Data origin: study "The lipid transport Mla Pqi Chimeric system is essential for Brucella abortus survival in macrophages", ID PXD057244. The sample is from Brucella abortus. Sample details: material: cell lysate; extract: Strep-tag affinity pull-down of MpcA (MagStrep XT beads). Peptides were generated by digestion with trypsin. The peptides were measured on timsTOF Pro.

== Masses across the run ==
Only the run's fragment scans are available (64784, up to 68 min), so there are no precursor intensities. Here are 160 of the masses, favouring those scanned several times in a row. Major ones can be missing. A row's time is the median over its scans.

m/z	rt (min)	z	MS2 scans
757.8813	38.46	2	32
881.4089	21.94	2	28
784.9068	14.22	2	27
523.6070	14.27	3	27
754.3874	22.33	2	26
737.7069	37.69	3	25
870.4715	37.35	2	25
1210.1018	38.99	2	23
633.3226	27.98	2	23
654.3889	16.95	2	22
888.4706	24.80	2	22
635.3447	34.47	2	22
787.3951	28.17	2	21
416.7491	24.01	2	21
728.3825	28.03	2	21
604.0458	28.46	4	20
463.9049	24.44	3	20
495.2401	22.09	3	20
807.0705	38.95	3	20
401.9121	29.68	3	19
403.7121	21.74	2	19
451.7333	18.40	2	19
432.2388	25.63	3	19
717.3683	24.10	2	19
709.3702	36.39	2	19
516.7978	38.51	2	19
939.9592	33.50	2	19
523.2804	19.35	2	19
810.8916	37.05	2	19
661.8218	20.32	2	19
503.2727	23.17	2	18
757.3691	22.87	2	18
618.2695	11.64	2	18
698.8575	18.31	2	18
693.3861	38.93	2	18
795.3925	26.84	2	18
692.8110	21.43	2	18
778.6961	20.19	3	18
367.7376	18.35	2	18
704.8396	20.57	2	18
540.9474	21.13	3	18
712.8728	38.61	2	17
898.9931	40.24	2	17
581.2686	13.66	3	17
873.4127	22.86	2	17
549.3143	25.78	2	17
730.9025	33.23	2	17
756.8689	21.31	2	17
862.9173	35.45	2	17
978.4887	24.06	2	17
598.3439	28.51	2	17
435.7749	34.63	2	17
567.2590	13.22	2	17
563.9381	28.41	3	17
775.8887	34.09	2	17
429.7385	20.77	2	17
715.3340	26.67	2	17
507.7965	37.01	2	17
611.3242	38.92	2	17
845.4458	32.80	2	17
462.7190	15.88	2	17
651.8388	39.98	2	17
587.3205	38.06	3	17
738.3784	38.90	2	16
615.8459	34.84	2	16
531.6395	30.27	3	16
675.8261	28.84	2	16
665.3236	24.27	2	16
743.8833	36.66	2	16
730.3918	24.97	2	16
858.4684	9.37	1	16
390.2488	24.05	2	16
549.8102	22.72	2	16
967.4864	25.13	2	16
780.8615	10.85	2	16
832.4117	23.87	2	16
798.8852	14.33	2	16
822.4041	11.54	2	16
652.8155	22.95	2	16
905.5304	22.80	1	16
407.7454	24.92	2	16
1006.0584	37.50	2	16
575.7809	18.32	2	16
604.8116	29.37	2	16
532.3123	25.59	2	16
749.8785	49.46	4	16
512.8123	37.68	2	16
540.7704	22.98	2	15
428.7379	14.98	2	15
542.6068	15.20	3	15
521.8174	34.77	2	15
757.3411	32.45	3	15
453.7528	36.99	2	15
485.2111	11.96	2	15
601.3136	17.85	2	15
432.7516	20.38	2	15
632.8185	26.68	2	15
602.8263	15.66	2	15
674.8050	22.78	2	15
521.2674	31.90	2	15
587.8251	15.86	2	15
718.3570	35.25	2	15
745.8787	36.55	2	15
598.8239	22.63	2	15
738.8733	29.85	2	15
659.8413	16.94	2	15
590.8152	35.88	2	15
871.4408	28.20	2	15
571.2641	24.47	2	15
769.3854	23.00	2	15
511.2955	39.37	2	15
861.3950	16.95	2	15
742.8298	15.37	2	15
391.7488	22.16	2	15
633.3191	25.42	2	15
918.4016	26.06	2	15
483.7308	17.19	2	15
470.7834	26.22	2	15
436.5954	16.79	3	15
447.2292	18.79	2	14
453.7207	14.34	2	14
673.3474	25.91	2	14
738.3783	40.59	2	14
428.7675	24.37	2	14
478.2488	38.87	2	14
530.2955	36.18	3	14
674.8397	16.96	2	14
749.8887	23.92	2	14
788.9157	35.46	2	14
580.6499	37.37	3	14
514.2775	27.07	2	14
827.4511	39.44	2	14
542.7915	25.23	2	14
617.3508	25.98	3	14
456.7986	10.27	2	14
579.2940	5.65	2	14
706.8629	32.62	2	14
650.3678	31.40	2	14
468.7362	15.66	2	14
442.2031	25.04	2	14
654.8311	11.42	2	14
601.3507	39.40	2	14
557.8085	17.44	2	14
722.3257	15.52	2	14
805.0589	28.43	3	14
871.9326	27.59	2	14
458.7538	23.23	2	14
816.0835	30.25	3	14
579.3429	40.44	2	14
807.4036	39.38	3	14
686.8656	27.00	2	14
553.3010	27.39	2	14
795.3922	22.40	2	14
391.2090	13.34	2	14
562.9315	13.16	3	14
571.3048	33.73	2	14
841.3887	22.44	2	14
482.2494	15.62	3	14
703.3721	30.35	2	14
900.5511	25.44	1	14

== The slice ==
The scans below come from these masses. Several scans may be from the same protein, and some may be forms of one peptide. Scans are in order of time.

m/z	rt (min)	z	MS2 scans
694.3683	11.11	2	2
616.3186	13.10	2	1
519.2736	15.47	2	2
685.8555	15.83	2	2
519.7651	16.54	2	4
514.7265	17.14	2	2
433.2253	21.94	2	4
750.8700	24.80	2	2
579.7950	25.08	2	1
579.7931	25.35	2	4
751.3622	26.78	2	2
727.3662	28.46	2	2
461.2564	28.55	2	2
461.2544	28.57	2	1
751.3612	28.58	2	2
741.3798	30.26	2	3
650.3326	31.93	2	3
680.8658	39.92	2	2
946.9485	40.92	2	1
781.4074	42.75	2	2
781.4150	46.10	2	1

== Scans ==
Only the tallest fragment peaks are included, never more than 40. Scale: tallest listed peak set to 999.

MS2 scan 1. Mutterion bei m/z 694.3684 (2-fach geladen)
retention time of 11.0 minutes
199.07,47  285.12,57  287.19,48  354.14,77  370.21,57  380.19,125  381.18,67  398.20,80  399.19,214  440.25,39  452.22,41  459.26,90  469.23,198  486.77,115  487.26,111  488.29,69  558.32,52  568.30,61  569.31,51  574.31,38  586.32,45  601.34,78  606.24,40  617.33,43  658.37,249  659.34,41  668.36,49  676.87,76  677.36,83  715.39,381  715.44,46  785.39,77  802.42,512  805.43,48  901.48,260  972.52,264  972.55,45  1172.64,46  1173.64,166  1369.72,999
Possible identities:
- QSSIAVSGGGGPSKR (99%)
From: Heme transporter BhuA (bhuA, Q576D7)
Peak assignments: 601.34 [y6]; 658.37 [y7]; 715.39 [y8]; 802.42 [y9]; 901.48 [y10]; 972.52 [y11]; 486.77 [y11 2+]; 1172.64 [y13]; 487.26 [b5]; 586.32 [b6]; 785.39 [y9-NH3]; 199.07 [b2-NH3]; 285.12 [b3-H2O]; 398.20 [b4-H2O]; 399.19 [b4-NH3]; 459.26 [a5]; 370.21 [internal GPSK]

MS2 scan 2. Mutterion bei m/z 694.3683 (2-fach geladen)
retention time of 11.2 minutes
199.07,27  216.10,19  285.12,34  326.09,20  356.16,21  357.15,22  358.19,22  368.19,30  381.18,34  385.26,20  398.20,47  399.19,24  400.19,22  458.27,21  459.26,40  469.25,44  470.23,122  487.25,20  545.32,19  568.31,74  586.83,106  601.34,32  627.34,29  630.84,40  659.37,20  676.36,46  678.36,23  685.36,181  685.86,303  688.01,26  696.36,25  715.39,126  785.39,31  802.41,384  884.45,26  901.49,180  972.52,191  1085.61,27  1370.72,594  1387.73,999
The same precursor as scan 1 and at about the same time. The peaks in common include scan 1's b5, y6, y8, y9, y10 and y11.
Possible identities:
- QSSIAVSGGGGPSKR (99%)
From: Heme transporter BhuA (bhuA, Q576D7)
Peak assignments: 601.34 [y6]; 715.39 [y8]; 358.19 [y8 2+]; 802.41 [y9]; 901.49 [y10]; 972.52 [y11]; 1085.61 [y12]; 586.83 [y13 2+]; 487.25 [b5]; 785.39 [y9-NH3]; 884.45 [y10-NH3]; 199.07 [b2-NH3]; 285.12 [b3-H2O]; 398.20 [b4-H2O]; 399.19 [b4-NH3]; 469.25 [b5-H2O]; 470.23 [b5-NH3]; 568.31 [b6-H2O]; 685.36 [precursor-H2O 2+]; 685.86 [precursor-NH3 2+]; 1387.73 [precursor]

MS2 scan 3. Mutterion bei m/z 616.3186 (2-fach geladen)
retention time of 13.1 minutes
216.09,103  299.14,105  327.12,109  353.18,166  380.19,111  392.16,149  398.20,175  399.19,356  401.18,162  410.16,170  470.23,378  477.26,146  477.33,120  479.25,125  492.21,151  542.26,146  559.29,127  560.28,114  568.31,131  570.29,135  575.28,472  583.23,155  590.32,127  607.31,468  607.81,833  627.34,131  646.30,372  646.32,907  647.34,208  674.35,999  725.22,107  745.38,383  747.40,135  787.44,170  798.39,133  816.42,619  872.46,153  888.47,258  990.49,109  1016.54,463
Against scan 2, the neutral mass is about 156.10 Da lighter. Moved by the same mass: scan 2's y8 to 559.29 (y7 here), y9 to 646.32 (y8 here), y10 to 745.38 (y9 here), y11 to 816.42 (y10 here).
Possible identities:
- QSSIAVSGGGGPSK (90%)
From: Heme transporter BhuA (bhuA, Q576D7)
Peak assignments: 559.29 [y7]; 646.32 [y8]; 745.38 [y9]; 816.42 [y10]; 1016.54 [y12]; 542.26 [y7-NH3]; 399.19 [b4-NH3]; 470.23 [b5-NH3]; 568.31 [b6-H2O]; 607.31 [precursor-H2O 2+]

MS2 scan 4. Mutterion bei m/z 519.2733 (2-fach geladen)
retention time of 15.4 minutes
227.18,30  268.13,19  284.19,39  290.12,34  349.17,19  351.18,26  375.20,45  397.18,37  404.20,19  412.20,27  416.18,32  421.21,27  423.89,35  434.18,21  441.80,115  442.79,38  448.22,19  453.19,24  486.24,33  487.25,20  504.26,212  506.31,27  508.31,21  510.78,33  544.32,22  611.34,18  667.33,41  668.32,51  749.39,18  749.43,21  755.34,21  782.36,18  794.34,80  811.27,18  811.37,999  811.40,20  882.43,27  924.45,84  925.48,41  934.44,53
Possible identities:
- IIGSYGTNGR (90%)
From: Heme transporter BhuA (bhuA, Q576D7)
Peak assignments: 504.26 [y5]; 811.37 [y8]; 924.45 [y9]; 227.18 [b2]; 284.19 [b3]; 486.24 [y5-H2O]; 794.34 [y8-NH3]; 397.18 [y8-H2O 2+]; 421.21 [internal IGSY]

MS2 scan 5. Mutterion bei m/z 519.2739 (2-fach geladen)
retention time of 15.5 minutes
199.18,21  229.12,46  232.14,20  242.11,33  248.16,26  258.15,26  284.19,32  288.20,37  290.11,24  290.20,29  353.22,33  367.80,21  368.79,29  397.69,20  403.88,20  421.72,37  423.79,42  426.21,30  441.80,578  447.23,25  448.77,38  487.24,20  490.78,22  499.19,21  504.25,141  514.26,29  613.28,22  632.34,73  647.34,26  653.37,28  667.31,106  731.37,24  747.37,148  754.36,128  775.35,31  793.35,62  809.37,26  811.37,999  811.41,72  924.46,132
Same precursor as scan 4 and at about the same time. The peaks in common include scan 4's b3, y5, y8 and y9.
Possible identities:
- IIGSYGTNGR (99%)
From: Heme transporter BhuA (bhuA, Q576D7)
Peak assignments: 232.14 [y2]; 447.23 [y4]; 504.25 [y5]; 667.31 [y6]; 754.36 [y7]; 811.37 [y8]; 924.46 [y9]; 284.19 [b3]; 487.24 [y5-NH3]; 793.35 [y8-H2O]; 353.22 [b4-H2O]; 199.18 [a2]

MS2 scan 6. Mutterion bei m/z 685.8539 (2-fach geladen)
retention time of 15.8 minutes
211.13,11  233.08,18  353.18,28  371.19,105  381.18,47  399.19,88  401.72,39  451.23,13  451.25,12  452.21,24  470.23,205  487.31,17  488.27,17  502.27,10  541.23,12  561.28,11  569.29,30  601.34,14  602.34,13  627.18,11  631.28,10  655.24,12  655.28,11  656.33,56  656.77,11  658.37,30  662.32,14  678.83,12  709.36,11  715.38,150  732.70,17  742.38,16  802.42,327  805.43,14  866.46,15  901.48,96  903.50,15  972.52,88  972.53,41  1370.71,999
Relative to scan 2, this peptide measures about 17.03 Da lighter. Recurring here: scan 2's y6, y8, y9, y10 and y11. Moved by the same mass: that scan's b5 to 470.23.
Possible identities:
- (pyro)-QSSIAVSGGGGPSKR (99%)
From: Heme transporter BhuA (bhuA, Q576D7)
Peak assignments: 487.31 [y4]; 601.34 [y6]; 658.37 [y7]; 715.38 [y8]; 802.42 [y9]; 401.72 [y9 2+]; 901.48 [y10]; 451.25 [y10 2+]; 972.52 [y11]; 399.19 [b4]; 470.23 [b5]; 569.29 [b6]; 656.33 [b7]; 381.18 [b4-H2O]; 452.21 [b5-H2O]; 371.19 [a4]; 1370.71 [precursor]

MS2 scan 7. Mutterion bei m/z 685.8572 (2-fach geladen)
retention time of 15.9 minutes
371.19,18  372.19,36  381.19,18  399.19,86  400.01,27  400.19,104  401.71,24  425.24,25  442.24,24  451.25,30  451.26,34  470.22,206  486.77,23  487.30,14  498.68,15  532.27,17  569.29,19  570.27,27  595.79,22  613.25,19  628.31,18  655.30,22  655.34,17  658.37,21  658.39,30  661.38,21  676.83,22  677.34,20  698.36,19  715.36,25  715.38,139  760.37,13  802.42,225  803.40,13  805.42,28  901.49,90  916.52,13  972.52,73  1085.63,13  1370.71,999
Same precursor as scan 6 and at about the same time. Shared peaks include scan 6's y4, y7, y8, y9, y9 2+, y10, y10 2+ and y11.
Possible identities:
- (pyro)-QSSIAVSGGGGPSKR (99%)
From: Heme transporter BhuA (bhuA, Q576D7)
Peak assignments: 487.30 [y4]; 658.37 [y7]; 715.38 [y8]; 802.42 [y9]; 401.71 [y9 2+]; 901.49 [y10]; 451.25 [y10 2+]; 972.52 [y11]; 486.77 [y11 2+]; 1085.63 [y12]; 399.19 [b4]; 470.22 [b5]; 569.29 [b6]; 698.36 [y8-NH3]; 442.24 [y10-H2O 2+]; 371.19 [a4]; 677.34 [precursor-NH3 2+]; 1370.71 [precursor]

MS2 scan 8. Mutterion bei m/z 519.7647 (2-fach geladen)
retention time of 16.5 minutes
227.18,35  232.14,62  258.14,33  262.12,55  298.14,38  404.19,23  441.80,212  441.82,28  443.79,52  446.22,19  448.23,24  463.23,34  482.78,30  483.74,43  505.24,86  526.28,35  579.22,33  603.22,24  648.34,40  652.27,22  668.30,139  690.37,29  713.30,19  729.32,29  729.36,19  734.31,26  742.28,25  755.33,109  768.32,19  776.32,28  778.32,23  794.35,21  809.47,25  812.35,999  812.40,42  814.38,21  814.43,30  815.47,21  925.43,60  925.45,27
Relative to scan 5, the neutral mass is about 0.98 Da heavier. The peaks in common include that scan's y2. Moved by the same mass: scan 5's y5 to 505.24, y6 to 668.30, y7 to 755.33, y8 to 812.35, y9 to 925.43.
Possible identities:
- IIGSYGTN(deam)GR (95%)
From: Heme transporter BhuA (bhuA, Q576D7)
Peak assignments: 232.14 [y2]; 505.24 [y5]; 668.30 [y6]; 755.33 [y7]; 812.35 [y8]; 925.43 [y9]; 463.23 [y9 2+]; 227.18 [b2]; 794.35 [y8-H2O]; 258.14 [internal IGS]

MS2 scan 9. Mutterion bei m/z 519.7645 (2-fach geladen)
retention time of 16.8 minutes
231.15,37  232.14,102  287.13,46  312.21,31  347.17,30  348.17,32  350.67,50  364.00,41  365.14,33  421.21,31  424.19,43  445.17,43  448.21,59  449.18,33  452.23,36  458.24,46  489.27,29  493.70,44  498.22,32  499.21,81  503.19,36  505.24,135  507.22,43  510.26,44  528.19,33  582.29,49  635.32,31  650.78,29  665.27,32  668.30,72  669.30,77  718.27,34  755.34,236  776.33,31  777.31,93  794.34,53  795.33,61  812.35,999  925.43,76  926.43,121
Same precursor as scan 8 and at about the same time. The peaks in common include scan 8's y2, y5, y6, y7, y8 and y9.
Possible identities:
- IIGSYGTN(deam)GR (98%)
From: Heme transporter BhuA (bhuA, Q576D7)
Peak assignments: 232.14 [y2]; 347.17 [y3]; 448.21 [y4]; 505.24 [y5]; 668.30 [y6]; 755.34 [y7]; 812.35 [y8]; 925.43 [y9]; 794.34 [y8-H2O]; 795.33 [y8-NH3]; 421.21 [internal IGSY]

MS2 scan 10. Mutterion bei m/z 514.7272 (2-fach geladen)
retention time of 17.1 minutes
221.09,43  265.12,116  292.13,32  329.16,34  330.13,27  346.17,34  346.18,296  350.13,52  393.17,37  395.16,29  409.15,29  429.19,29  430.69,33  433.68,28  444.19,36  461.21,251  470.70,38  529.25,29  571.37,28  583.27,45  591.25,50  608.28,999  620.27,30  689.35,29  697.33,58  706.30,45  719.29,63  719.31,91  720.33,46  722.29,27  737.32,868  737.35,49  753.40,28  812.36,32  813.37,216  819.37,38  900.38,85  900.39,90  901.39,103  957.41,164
Possible identities:
- AGYEFDGNR (99%)
From: Heme transporter BhuA (bhuA, Q576D7)
Peak assignments: 346.18 [y3]; 461.21 [y4]; 608.28 [y5]; 737.32 [y6]; 900.38 [y7]; 957.41 [y8]; 292.13 [b3]; 329.16 [y3-NH3]; 444.19 [y4-NH3]; 591.25 [y5-NH3]; 719.31 [y6-H2O]; 221.09 [internal GY]

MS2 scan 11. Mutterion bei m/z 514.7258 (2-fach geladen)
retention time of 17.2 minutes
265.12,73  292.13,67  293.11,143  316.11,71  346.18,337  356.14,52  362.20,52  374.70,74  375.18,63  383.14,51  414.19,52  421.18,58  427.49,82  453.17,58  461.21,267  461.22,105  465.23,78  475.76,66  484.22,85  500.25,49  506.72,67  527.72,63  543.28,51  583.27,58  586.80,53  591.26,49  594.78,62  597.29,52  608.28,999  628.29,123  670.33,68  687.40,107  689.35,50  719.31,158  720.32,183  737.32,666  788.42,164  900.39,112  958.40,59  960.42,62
Same precursor as scan 10 and at about the same time. Shared peaks include scan 10's b3, y3, y4, y5, y6 and y7.
Possible identities:
- AGYEFDGNR (99%)
From: Heme transporter BhuA (bhuA, Q576D7)
Peak assignments: 346.18 [y3]; 461.21 [y4]; 608.28 [y5]; 737.32 [y6]; 900.39 [y7]; 292.13 [b3]; 421.18 [b4]; 591.26 [y5-NH3]; 719.31 [y6-H2O]

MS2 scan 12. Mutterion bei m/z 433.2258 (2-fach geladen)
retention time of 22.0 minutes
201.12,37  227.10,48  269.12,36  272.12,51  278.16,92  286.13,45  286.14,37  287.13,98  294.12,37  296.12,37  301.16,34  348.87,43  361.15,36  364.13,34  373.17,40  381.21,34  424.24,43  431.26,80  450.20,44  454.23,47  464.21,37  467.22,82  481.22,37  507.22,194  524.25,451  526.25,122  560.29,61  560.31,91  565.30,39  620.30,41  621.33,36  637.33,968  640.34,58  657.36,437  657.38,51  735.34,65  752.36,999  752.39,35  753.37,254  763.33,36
Possible identities:
- IDIGYER (98%)
From: Heme transporter BhuA (bhuA, Q576D7)
Peak assignments: 467.22 [y3]; 524.25 [y4]; 637.33 [y5]; 752.36 [y6]; 287.13 [y2-NH3]; 450.20 [y3-NH3]; 507.22 [y4-NH3]; 620.30 [y5-NH3]; 735.34 [y6-NH3]; 381.21 [b4-H2O]; 201.12 [a2]; 286.14 [internal DIG]

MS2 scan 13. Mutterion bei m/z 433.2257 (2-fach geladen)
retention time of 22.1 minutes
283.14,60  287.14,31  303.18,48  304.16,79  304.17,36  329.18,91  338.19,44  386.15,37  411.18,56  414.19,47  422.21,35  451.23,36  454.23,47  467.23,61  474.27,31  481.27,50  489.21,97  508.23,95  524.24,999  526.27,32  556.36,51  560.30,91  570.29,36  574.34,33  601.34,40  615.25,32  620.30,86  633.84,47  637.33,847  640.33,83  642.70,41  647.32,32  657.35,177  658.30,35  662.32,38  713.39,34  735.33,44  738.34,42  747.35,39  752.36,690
Same precursor as scan 12 and at about the same time. Shared peaks include scan 12's y3, y4, y5 and y6.
Possible identities:
- IDIGYER (99%)
From: Heme transporter BhuA (bhuA, Q576D7)
Peak assignments: 304.16 [y2]; 467.23 [y3]; 524.24 [y4]; 637.33 [y5]; 752.36 [y6]; 287.14 [y2-NH3]; 620.30 [y5-NH3]; 735.33 [y6-NH3]

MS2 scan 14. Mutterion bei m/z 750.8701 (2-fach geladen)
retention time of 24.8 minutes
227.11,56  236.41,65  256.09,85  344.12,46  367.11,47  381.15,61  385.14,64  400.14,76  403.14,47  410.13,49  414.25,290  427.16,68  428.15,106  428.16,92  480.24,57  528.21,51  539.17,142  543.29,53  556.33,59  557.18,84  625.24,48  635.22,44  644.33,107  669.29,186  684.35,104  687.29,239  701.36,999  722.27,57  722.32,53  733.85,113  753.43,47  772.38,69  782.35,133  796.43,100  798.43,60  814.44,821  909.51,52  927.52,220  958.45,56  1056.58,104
Possible identities:
- NGDGTEILGTEPAAR (99%)
From: Heme transporter BhuA (bhuA, Q576D7)
Peak assignments: 414.25 [y4]; 543.29 [y5]; 644.33 [y6]; 701.36 [y7]; 814.44 [y8]; 927.52 [y9]; 1056.58 [y10]; 344.12 [b4]; 687.29 [b7]; 958.45 [b10]; 796.43 [y8-H2O]; 909.51 [y9-H2O]; 427.16 [b5-H2O]; 428.15 [b5-NH3]; 557.18 [b6-NH3]; 669.29 [b7-H2O]; 782.35 [b8-H2O]

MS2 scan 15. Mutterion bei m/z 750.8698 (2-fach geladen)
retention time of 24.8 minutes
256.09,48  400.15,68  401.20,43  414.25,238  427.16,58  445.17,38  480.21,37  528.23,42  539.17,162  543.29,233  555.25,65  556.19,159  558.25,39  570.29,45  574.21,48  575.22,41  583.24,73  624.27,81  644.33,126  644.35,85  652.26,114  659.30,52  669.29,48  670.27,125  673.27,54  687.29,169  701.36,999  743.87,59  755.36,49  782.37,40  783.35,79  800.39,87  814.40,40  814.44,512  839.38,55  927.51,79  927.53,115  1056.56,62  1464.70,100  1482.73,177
The same precursor as scan 14 and at about the same time. Shared peaks include that scan's b7, y4, y5, y6, y7, y8, y9 and y10.
Possible identities:
- NGDGTEILGTEPAAR (99%)
From: Heme transporter BhuA (bhuA, Q576D7)
Peak assignments: 414.25 [y4]; 543.29 [y5]; 644.33 [y6]; 701.36 [y7]; 814.44 [y8]; 927.53 [y9]; 1056.56 [y10]; 445.17 [b5]; 574.21 [b6]; 687.29 [b7]; 800.39 [b8]; 427.16 [b5-H2O]; 669.29 [b7-H2O]; 670.27 [b7-NH3]; 782.37 [b8-H2O]; 783.35 [b8-NH3]; 839.38 [b9-H2O]; 659.30 [a7]; 401.20 [internal GTEI]

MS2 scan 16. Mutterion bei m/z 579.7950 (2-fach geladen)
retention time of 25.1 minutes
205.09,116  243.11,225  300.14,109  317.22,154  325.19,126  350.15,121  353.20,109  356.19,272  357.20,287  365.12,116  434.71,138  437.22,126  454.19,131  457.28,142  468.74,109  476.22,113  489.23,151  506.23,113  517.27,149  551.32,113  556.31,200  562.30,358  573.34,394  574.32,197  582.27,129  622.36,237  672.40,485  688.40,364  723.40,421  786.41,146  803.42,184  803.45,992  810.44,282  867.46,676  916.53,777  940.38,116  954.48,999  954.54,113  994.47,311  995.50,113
Possible identities:
- GFSGSTAAYGLK (99%)
From: Heme transporter BhuA (bhuA, Q576D7)
Peak assignments: 317.22 [y3]; 551.32 [y5]; 622.36 [y6]; 723.40 [y7]; 810.44 [y8]; 867.46 [y9]; 954.48 [y10]; 205.09 [b2]; 353.20 [y7-H2O 2+]; 468.74 [y10-H2O 2+]; 994.47 [b11-H2O]
Apparently also in the isolation window: NQIMVLQGQK/2 at m/z 579.82, with 243.11 [b2]; 356.19 [b3]; 573.34 [y5]; 672.40 [y6]; 803.45 [y7]; 916.53 [y8]

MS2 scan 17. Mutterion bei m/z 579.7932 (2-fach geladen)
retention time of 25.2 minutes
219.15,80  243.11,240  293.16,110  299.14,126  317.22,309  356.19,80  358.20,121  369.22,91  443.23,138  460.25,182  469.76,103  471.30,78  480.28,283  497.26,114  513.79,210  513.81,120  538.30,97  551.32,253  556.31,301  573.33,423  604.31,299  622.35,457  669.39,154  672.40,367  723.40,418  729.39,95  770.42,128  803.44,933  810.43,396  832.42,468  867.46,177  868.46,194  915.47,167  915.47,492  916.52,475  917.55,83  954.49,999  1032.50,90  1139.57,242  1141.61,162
The same precursor as scan 16 and at about the same time. Shared peaks include that scan's y3, y5, y6, y7, y8, y9 and y10.
Possible identities:
- GFSGSTAAYGLK (99%)
From: Heme transporter BhuA (bhuA, Q576D7)
Peak assignments: 317.22 [y3]; 480.28 [y4]; 551.32 [y5]; 622.35 [y6]; 723.40 [y7]; 810.43 [y8]; 867.46 [y9]; 954.49 [y10]; 868.46 [y9 13C]
Apparently also in the isolation window: NQIMVLQGQK/2 at m/z 579.82, with 243.11 [b2]; 356.19 [b3]; 460.25 [y4]; 573.33 [y5]; 672.40 [y6]; 803.44 [y7]; 916.52 [y8]

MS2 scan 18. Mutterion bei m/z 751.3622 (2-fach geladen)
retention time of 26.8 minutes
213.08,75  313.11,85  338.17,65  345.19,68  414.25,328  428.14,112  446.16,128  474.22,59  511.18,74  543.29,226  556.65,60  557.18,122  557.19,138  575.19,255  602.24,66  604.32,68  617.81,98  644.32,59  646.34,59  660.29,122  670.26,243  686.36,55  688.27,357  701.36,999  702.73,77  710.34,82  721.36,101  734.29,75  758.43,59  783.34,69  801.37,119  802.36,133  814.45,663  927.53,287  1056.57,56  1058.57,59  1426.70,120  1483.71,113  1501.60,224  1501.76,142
Relative to scan 14, this peptide measures about 0.98 Da heavier. Recurring here: that scan's y4, y5, y6, y7, y8, y9 and y10. Shifted by that mass: scan 14's b7 to 688.27.
Possible identities:
- N(deam)GDGTEILGTEPAAR (98%)
From: Heme transporter BhuA (bhuA, Q576D7)
Peak assignments: 414.25 [y4]; 543.29 [y5]; 644.32 [y6]; 701.36 [y7]; 814.45 [y8]; 927.53 [y9]; 1056.57 [y10]; 446.16 [b5]; 575.19 [b6]; 688.27 [b7]; 801.37 [b8]; 428.14 [b5-H2O]; 557.18 [b6-H2O]; 670.26 [b7-H2O]; 783.34 [b8-H2O]; 660.29 [a7]

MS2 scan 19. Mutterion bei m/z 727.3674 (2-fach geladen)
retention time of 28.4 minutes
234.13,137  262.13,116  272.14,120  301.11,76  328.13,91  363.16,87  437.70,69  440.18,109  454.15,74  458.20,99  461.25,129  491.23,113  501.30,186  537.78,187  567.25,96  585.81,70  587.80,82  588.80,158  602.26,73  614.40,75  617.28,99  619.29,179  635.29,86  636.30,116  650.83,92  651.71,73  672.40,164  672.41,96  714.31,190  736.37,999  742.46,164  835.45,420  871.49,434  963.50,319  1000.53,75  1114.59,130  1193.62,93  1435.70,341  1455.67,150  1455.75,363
Possible identities:
- FNTQQVGAFTQGR (90%)
From: Heme transporter BhuA (bhuA, Q576D7)
Peak assignments: 461.25 [y4]; 736.37 [y7]; 835.45 [y8]; 963.50 [y9]; 363.16 [b3]; 491.23 [b4]; 619.29 [b5]; 587.80 [y11-H2O 2+]; 602.26 [b5-NH3]; 234.13 [a2]

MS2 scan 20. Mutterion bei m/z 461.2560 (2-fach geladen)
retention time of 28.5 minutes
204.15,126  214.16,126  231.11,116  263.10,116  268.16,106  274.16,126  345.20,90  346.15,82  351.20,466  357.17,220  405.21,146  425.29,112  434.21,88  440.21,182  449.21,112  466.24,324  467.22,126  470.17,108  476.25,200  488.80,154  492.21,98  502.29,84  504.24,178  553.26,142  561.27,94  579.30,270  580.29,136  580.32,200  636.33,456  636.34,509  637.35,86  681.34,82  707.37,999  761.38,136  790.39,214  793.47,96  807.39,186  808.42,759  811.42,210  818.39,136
Possible identities:
- ITAGIDFGK (99%)
From: Heme transporter BhuA (bhuA, Q576D7)
Peak assignments: 351.20 [y3]; 466.24 [y4]; 636.34 [y6]; 707.37 [y7]; 808.42 [y8]; 449.21 [y4-NH3]; 268.16 [b3-H2O]; 357.17 [internal AGID]

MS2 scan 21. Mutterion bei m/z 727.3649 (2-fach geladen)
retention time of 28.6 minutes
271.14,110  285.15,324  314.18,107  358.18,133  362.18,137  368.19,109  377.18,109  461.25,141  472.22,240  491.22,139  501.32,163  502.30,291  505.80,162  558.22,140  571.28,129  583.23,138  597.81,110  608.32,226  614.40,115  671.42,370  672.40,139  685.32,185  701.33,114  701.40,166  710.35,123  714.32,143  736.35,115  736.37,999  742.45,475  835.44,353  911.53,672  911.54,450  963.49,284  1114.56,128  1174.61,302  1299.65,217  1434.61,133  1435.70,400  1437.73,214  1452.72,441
Same precursor as scan 19 and at about the same time. Recurring here: scan 19's b4, y4, y7, y8 and y9.
Possible identities:
- FNTQQVGAFTQGR (90%)
From: Heme transporter BhuA (bhuA, Q576D7)
Peak assignments: 461.25 [y4]; 608.32 [y5]; 736.37 [y7]; 835.44 [y8]; 963.49 [y9]; 491.22 [b4]; 1174.61 [y11-H2O]; 701.33 [b6-NH3]; 377.18 [internal FTQ]; 472.22 [internal NTQQ]

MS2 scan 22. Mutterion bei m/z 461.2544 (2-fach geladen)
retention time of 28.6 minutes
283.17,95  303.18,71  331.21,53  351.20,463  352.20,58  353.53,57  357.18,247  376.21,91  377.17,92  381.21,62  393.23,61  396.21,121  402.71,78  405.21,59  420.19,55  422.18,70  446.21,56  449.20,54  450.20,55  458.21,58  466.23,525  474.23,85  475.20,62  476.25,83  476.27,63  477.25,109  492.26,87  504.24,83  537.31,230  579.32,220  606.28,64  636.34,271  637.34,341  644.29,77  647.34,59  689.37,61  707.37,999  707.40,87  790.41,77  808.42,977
The same precursor as scan 20 and at about the same time. Shared peaks include that scan's y3, y4, y6, y7 and y8.
Possible identities:
- ITAGIDFGK (99%)
From: Heme transporter BhuA (bhuA, Q576D7)
Peak assignments: 351.20 [y3]; 466.23 [y4]; 579.32 [y5]; 636.34 [y6]; 707.37 [y7]; 808.42 [y8]; 449.20 [y4-NH3]; 689.37 [y7-H2O]; 790.41 [y8-H2O]; 396.21 [y8-NH3 2+]; 357.18 [internal AGID]

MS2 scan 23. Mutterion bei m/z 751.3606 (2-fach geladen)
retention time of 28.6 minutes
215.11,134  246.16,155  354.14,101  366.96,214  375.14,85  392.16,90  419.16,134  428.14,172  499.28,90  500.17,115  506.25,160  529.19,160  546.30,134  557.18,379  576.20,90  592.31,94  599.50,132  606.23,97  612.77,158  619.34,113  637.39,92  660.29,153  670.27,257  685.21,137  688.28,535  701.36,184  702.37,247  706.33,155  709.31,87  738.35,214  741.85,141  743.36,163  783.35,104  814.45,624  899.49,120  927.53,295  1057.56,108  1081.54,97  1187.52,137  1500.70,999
The same precursor as scan 18, but 2 min later. Shared peaks include that scan's b7, y7, y8 and y9.
Possible identities:
- N(deam)GDGTEILGTEPAAR (85%)
- anything else (15%)
From: Heme transporter BhuA (bhuA, Q576D7)
Peak assignments: 246.16 [y2]; 701.36 [y7]; 814.45 [y8]; 927.53 [y9]; 688.28 [b7]; 428.14 [b5-H2O]; 557.18 [b6-H2O]; 670.27 [b7-H2O]; 783.35 [b8-H2O]; 660.29 [a7]

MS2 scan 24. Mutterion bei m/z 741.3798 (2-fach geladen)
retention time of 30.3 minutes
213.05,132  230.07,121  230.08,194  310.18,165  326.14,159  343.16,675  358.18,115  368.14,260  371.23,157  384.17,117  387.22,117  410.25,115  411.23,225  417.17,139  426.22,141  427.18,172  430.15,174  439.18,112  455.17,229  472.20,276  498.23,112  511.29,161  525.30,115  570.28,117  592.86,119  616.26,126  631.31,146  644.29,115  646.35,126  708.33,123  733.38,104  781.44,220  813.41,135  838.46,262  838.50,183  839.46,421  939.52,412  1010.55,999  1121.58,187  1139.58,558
Possible identities:
- DNIEATGGTVLTYK (99%)
From: Heme transporter BhuA (bhuA, Q576D7)
Peak assignments: 310.18 [y2]; 411.23 [y3]; 781.44 [y7]; 838.46 [y8]; 939.52 [y9]; 1010.55 [y10]; 1139.58 [y11]; 230.08 [b2]; 343.16 [b3]; 472.20 [b4]; 644.29 [b6]; 1121.58 [y11-H2O]; 213.05 [b2-NH3]; 326.14 [b3-NH3]; 455.17 [b4-NH3]

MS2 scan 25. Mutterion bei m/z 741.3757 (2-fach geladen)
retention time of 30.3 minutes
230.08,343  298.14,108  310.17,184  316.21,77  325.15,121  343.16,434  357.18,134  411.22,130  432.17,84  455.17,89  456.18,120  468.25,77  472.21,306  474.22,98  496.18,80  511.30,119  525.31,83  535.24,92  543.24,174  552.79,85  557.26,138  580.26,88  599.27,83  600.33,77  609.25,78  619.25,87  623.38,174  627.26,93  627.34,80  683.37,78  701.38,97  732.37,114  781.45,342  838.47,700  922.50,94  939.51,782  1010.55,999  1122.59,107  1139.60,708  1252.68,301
Same precursor as scan 24 and at about the same time. Recurring here: that scan's b4, y2, y3, y7, y8, y9, y10 and y11.
Possible identities:
- DNIEATGGTVLTYK (99%)
From: Heme transporter BhuA (bhuA, Q576D7)
Peak assignments: 310.17 [y2]; 411.22 [y3]; 623.38 [y5]; 781.45 [y7]; 838.47 [y8]; 939.51 [y9]; 1010.55 [y10]; 1139.60 [y11]; 1252.68 [y12]; 230.08 [b2]; 343.16 [b3]; 472.21 [b4]; 543.24 [b5]; 325.15 [b3-H2O]; 627.26 [b6-NH3]; 732.37 [precursor-H2O 2+]; 357.18 [internal NIE]

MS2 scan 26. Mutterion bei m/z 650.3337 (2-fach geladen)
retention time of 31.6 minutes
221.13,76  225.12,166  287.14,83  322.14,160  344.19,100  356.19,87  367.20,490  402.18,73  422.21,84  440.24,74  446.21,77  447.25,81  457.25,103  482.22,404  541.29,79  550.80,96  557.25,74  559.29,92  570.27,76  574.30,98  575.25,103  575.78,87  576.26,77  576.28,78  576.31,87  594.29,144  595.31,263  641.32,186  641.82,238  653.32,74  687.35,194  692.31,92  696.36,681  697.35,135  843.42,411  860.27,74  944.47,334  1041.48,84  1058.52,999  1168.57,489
Possible identities:
- LQNTFTIDYGK (99%)
From: Heme transporter BhuA (bhuA, Q576D7)
Peak assignments: 367.20 [y3]; 482.22 [y4]; 595.31 [y5]; 696.36 [y6]; 843.42 [y7]; 422.21 [y7 2+]; 944.47 [y8]; 1058.52 [y9]; 356.19 [b3]; 457.25 [b4]; 1041.48 [y9-NH3]; 1168.57 [y10-H2O]; 225.12 [b2-NH3]; 687.35 [b6-H2O]; 641.32 [precursor-H2O 2+]; 641.82 [precursor-NH3 2+]

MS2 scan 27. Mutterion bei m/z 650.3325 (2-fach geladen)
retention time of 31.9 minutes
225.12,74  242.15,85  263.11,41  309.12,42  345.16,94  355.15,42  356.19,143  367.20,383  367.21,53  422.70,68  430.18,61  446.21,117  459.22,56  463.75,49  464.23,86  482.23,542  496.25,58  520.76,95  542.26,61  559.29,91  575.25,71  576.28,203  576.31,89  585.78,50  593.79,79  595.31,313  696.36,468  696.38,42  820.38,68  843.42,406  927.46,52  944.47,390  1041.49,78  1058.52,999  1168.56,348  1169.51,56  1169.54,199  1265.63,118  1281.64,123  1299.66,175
The same precursor as scan 26 and at about the same time. The peaks in common include that scan's b3, y3, y4, y5, y6, y7, y8 and y9.
Possible identities:
- LQNTFTIDYGK (99%)
From: Heme transporter BhuA (bhuA, Q576D7)
Peak assignments: 367.20 [y3]; 482.23 [y4]; 595.31 [y5]; 696.36 [y6]; 843.42 [y7]; 944.47 [y8]; 1058.52 [y9]; 593.79 [y10 2+]; 242.15 [b2]; 356.19 [b3]; 1041.49 [y9-NH3]; 520.76 [y9-H2O 2+]; 1168.56 [y10-H2O]; 1169.54 [y10-NH3]; 1299.66 [precursor]

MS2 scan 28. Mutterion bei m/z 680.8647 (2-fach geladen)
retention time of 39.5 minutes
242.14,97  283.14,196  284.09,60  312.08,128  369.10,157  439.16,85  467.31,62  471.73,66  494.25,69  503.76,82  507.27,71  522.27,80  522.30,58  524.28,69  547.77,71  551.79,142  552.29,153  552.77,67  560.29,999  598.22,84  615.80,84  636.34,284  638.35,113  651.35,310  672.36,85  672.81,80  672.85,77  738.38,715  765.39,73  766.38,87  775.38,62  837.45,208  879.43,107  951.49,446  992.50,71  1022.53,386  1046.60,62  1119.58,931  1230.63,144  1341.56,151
Possible identities:
- LQPANVSELFSR (99%)
From: Heme transporter BhuA (bhuA, Q576D7)
Peak assignments: 522.30 [y4]; 651.35 [y5]; 738.38 [y6]; 837.45 [y7]; 951.49 [y8]; 1022.53 [y9]; 1119.58 [y10]; 560.29 [y10 2+]; 524.28 [b5]; 551.79 [y10-NH3 2+]; 672.36 [precursor-NH3 2+]; 283.14 [internal PAN]; 552.29 [y10-NH3 2+ 13C]

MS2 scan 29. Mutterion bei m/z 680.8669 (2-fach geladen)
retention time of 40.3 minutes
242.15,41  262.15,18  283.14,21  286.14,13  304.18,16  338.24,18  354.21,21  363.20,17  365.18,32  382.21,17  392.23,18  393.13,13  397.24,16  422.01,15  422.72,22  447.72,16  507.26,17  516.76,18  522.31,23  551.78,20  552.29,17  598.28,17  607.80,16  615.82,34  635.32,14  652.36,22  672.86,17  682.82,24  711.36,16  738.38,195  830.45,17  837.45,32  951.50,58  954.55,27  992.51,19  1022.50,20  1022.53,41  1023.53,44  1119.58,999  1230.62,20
The same precursor as scan 28. Recurring here: scan 28's y4, y6, y7, y8, y9 and y10.
Possible identities:
- LQPANVSELFSR (99%)
From: Heme transporter BhuA (bhuA, Q576D7)
Peak assignments: 262.15 [y2]; 522.31 [y4]; 738.38 [y6]; 837.45 [y7]; 951.50 [y8]; 1022.53 [y9]; 1119.58 [y10]; 242.15 [b2]; 551.78 [y10-NH3 2+]; 1230.62 [y11-NH3]; 615.82 [y11-NH3 2+]; 392.23 [b4-H2O]; 507.26 [b5-NH3]; 283.14 [internal PAN]; 382.21 [internal PANV]; 598.28 [internal PANVSE]; 1023.53 [y9 13C]

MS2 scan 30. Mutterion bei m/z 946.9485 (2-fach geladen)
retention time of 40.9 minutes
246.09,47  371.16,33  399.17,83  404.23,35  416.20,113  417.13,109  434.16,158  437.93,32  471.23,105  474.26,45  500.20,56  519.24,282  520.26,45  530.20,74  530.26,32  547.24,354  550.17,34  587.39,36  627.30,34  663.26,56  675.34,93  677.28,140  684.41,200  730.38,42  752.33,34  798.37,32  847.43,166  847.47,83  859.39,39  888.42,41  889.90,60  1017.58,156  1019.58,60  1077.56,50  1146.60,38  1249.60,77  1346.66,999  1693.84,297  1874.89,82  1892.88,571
Possible identities:
- MNMGLPGDTEYPLEVAR (90%)
From: Heme transporter BhuA (bhuA, Q576D7)
Peak assignments: 684.41 [y6]; 847.47 [y7]; 1077.56 [y9]; 1249.60 [y11]; 1346.66 [y12]; 730.38 [y13 2+]; 246.09 [b2]; 434.16 [b4]; 547.24 [b5]; 417.13 [b4-NH3]; 530.20 [b5-NH3]; 519.24 [a5]; 1892.88 [precursor]; 371.16 [internal PGDT]; 416.20 [internal NMGL]; 500.20 [internal PGDTE]; 663.26 [internal PGDTEY]

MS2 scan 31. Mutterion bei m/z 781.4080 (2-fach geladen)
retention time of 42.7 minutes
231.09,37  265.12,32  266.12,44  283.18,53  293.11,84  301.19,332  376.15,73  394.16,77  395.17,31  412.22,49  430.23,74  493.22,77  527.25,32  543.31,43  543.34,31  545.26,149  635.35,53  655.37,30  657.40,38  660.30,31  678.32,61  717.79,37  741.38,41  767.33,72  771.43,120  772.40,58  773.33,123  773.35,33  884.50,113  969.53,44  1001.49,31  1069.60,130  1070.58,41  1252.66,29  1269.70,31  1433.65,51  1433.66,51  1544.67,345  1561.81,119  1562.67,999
Possible identities:
- YETVNALDLLEPGK (99%)
From: Heme transporter BhuA (bhuA, Q576D7)
Peak assignments: 301.19 [y3]; 430.23 [y4]; 543.31 [y5]; 771.43 [y7]; 884.50 [y8]; 1069.60 [y10]; 1269.70 [y12]; 635.35 [y12 2+]; 293.11 [b2]; 394.16 [b3]; 493.22 [b4]; 678.32 [b6]; 283.18 [y3-H2O]; 412.22 [y4-H2O]; 1252.66 [y12-NH3]; 376.15 [b3-H2O]; 660.30 [b6-H2O]; 1001.49 [b9-H2O]; 265.12 [a2]; 772.40 [precursor-H2O 2+]; 1561.81 [precursor]

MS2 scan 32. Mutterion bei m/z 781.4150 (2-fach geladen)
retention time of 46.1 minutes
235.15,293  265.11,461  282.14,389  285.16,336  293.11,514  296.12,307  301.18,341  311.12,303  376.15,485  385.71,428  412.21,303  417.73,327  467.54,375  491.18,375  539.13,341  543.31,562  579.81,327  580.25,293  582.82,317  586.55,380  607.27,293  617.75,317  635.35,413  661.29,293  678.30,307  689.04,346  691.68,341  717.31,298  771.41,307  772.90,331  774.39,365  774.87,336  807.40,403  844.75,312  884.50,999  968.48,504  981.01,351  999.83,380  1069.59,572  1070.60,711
Same precursor as scan 31, but 3 min later. Recurring here: scan 31's b2, b6, y3, y5, y7, y8, y10 and y12 2+.
Possible identities:
- YETVNALDLLEPGK (99%)
From: Heme transporter BhuA (bhuA, Q576D7)
Peak assignments: 301.18 [y3]; 543.31 [y5]; 771.41 [y7]; 884.50 [y8]; 1069.59 [y10]; 635.35 [y12 2+]; 293.11 [b2]; 607.27 [b5]; 678.30 [b6]; 412.21 [y4-H2O]; 376.15 [b3-H2O]; 661.29 [b6-NH3]; 265.11 [a2]; 772.90 [precursor-NH3 2+]; 1070.60 [y10 13C]

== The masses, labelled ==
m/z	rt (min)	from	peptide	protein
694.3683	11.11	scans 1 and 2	QSSIAVSGGGGPSKR	bhuA
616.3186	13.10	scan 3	QSSIAVSGGGGPSK	bhuA
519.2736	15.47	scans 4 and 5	IIGSYGTNGR	bhuA
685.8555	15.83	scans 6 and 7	(pyro)-QSSIAVSGGGGPSKR	bhuA
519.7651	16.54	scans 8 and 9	IIGSYGTN(deam)GR	bhuA
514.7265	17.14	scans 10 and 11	AGYEFDGNR	bhuA
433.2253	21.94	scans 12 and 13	IDIGYER	bhuA
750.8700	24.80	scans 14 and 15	NGDGTEILGTEPAAR	bhuA
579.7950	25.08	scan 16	GFSGSTAAYGLK	bhuA
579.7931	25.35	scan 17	GFSGSTAAYGLK	bhuA
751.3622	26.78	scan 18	N(deam)GDGTEILGTEPAAR	bhuA
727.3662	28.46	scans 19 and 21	FNTQQVGAFTQGR	bhuA
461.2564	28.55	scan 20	ITAGIDFGK	bhuA
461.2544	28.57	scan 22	ITAGIDFGK	bhuA
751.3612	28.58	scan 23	N(deam)GDGTEILGTEPAAR	bhuA
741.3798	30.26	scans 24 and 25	DNIEATGGTVLTYK	bhuA
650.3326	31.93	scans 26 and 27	LQNTFTIDYGK	bhuA
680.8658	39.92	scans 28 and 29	LQPANVSELFSR	bhuA
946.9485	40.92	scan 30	MNMGLPGDTEYPLEVAR	bhuA
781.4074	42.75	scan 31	YETVNALDLLEPGK	bhuA
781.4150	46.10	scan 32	YETVNALDLLEPGK	bhuA

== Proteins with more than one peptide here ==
- Scans 1, 2, 3, 4, 5, 6, 7, 8, 9, 10, 11, 12, 13, 14, 15, 16, 17, 18, 19, 20, 21, 22, 23, 24, 25, 26, 27, 28, 29, 30, 31 and 32: 14 peptides of Heme transporter BhuA (bhuA, Q576D7). These scans cover residues 49-62, 67-93, 156-169, 175-196, 215-229, 235-250, 261-277, 330-349 and 367-379 of its 661 residues.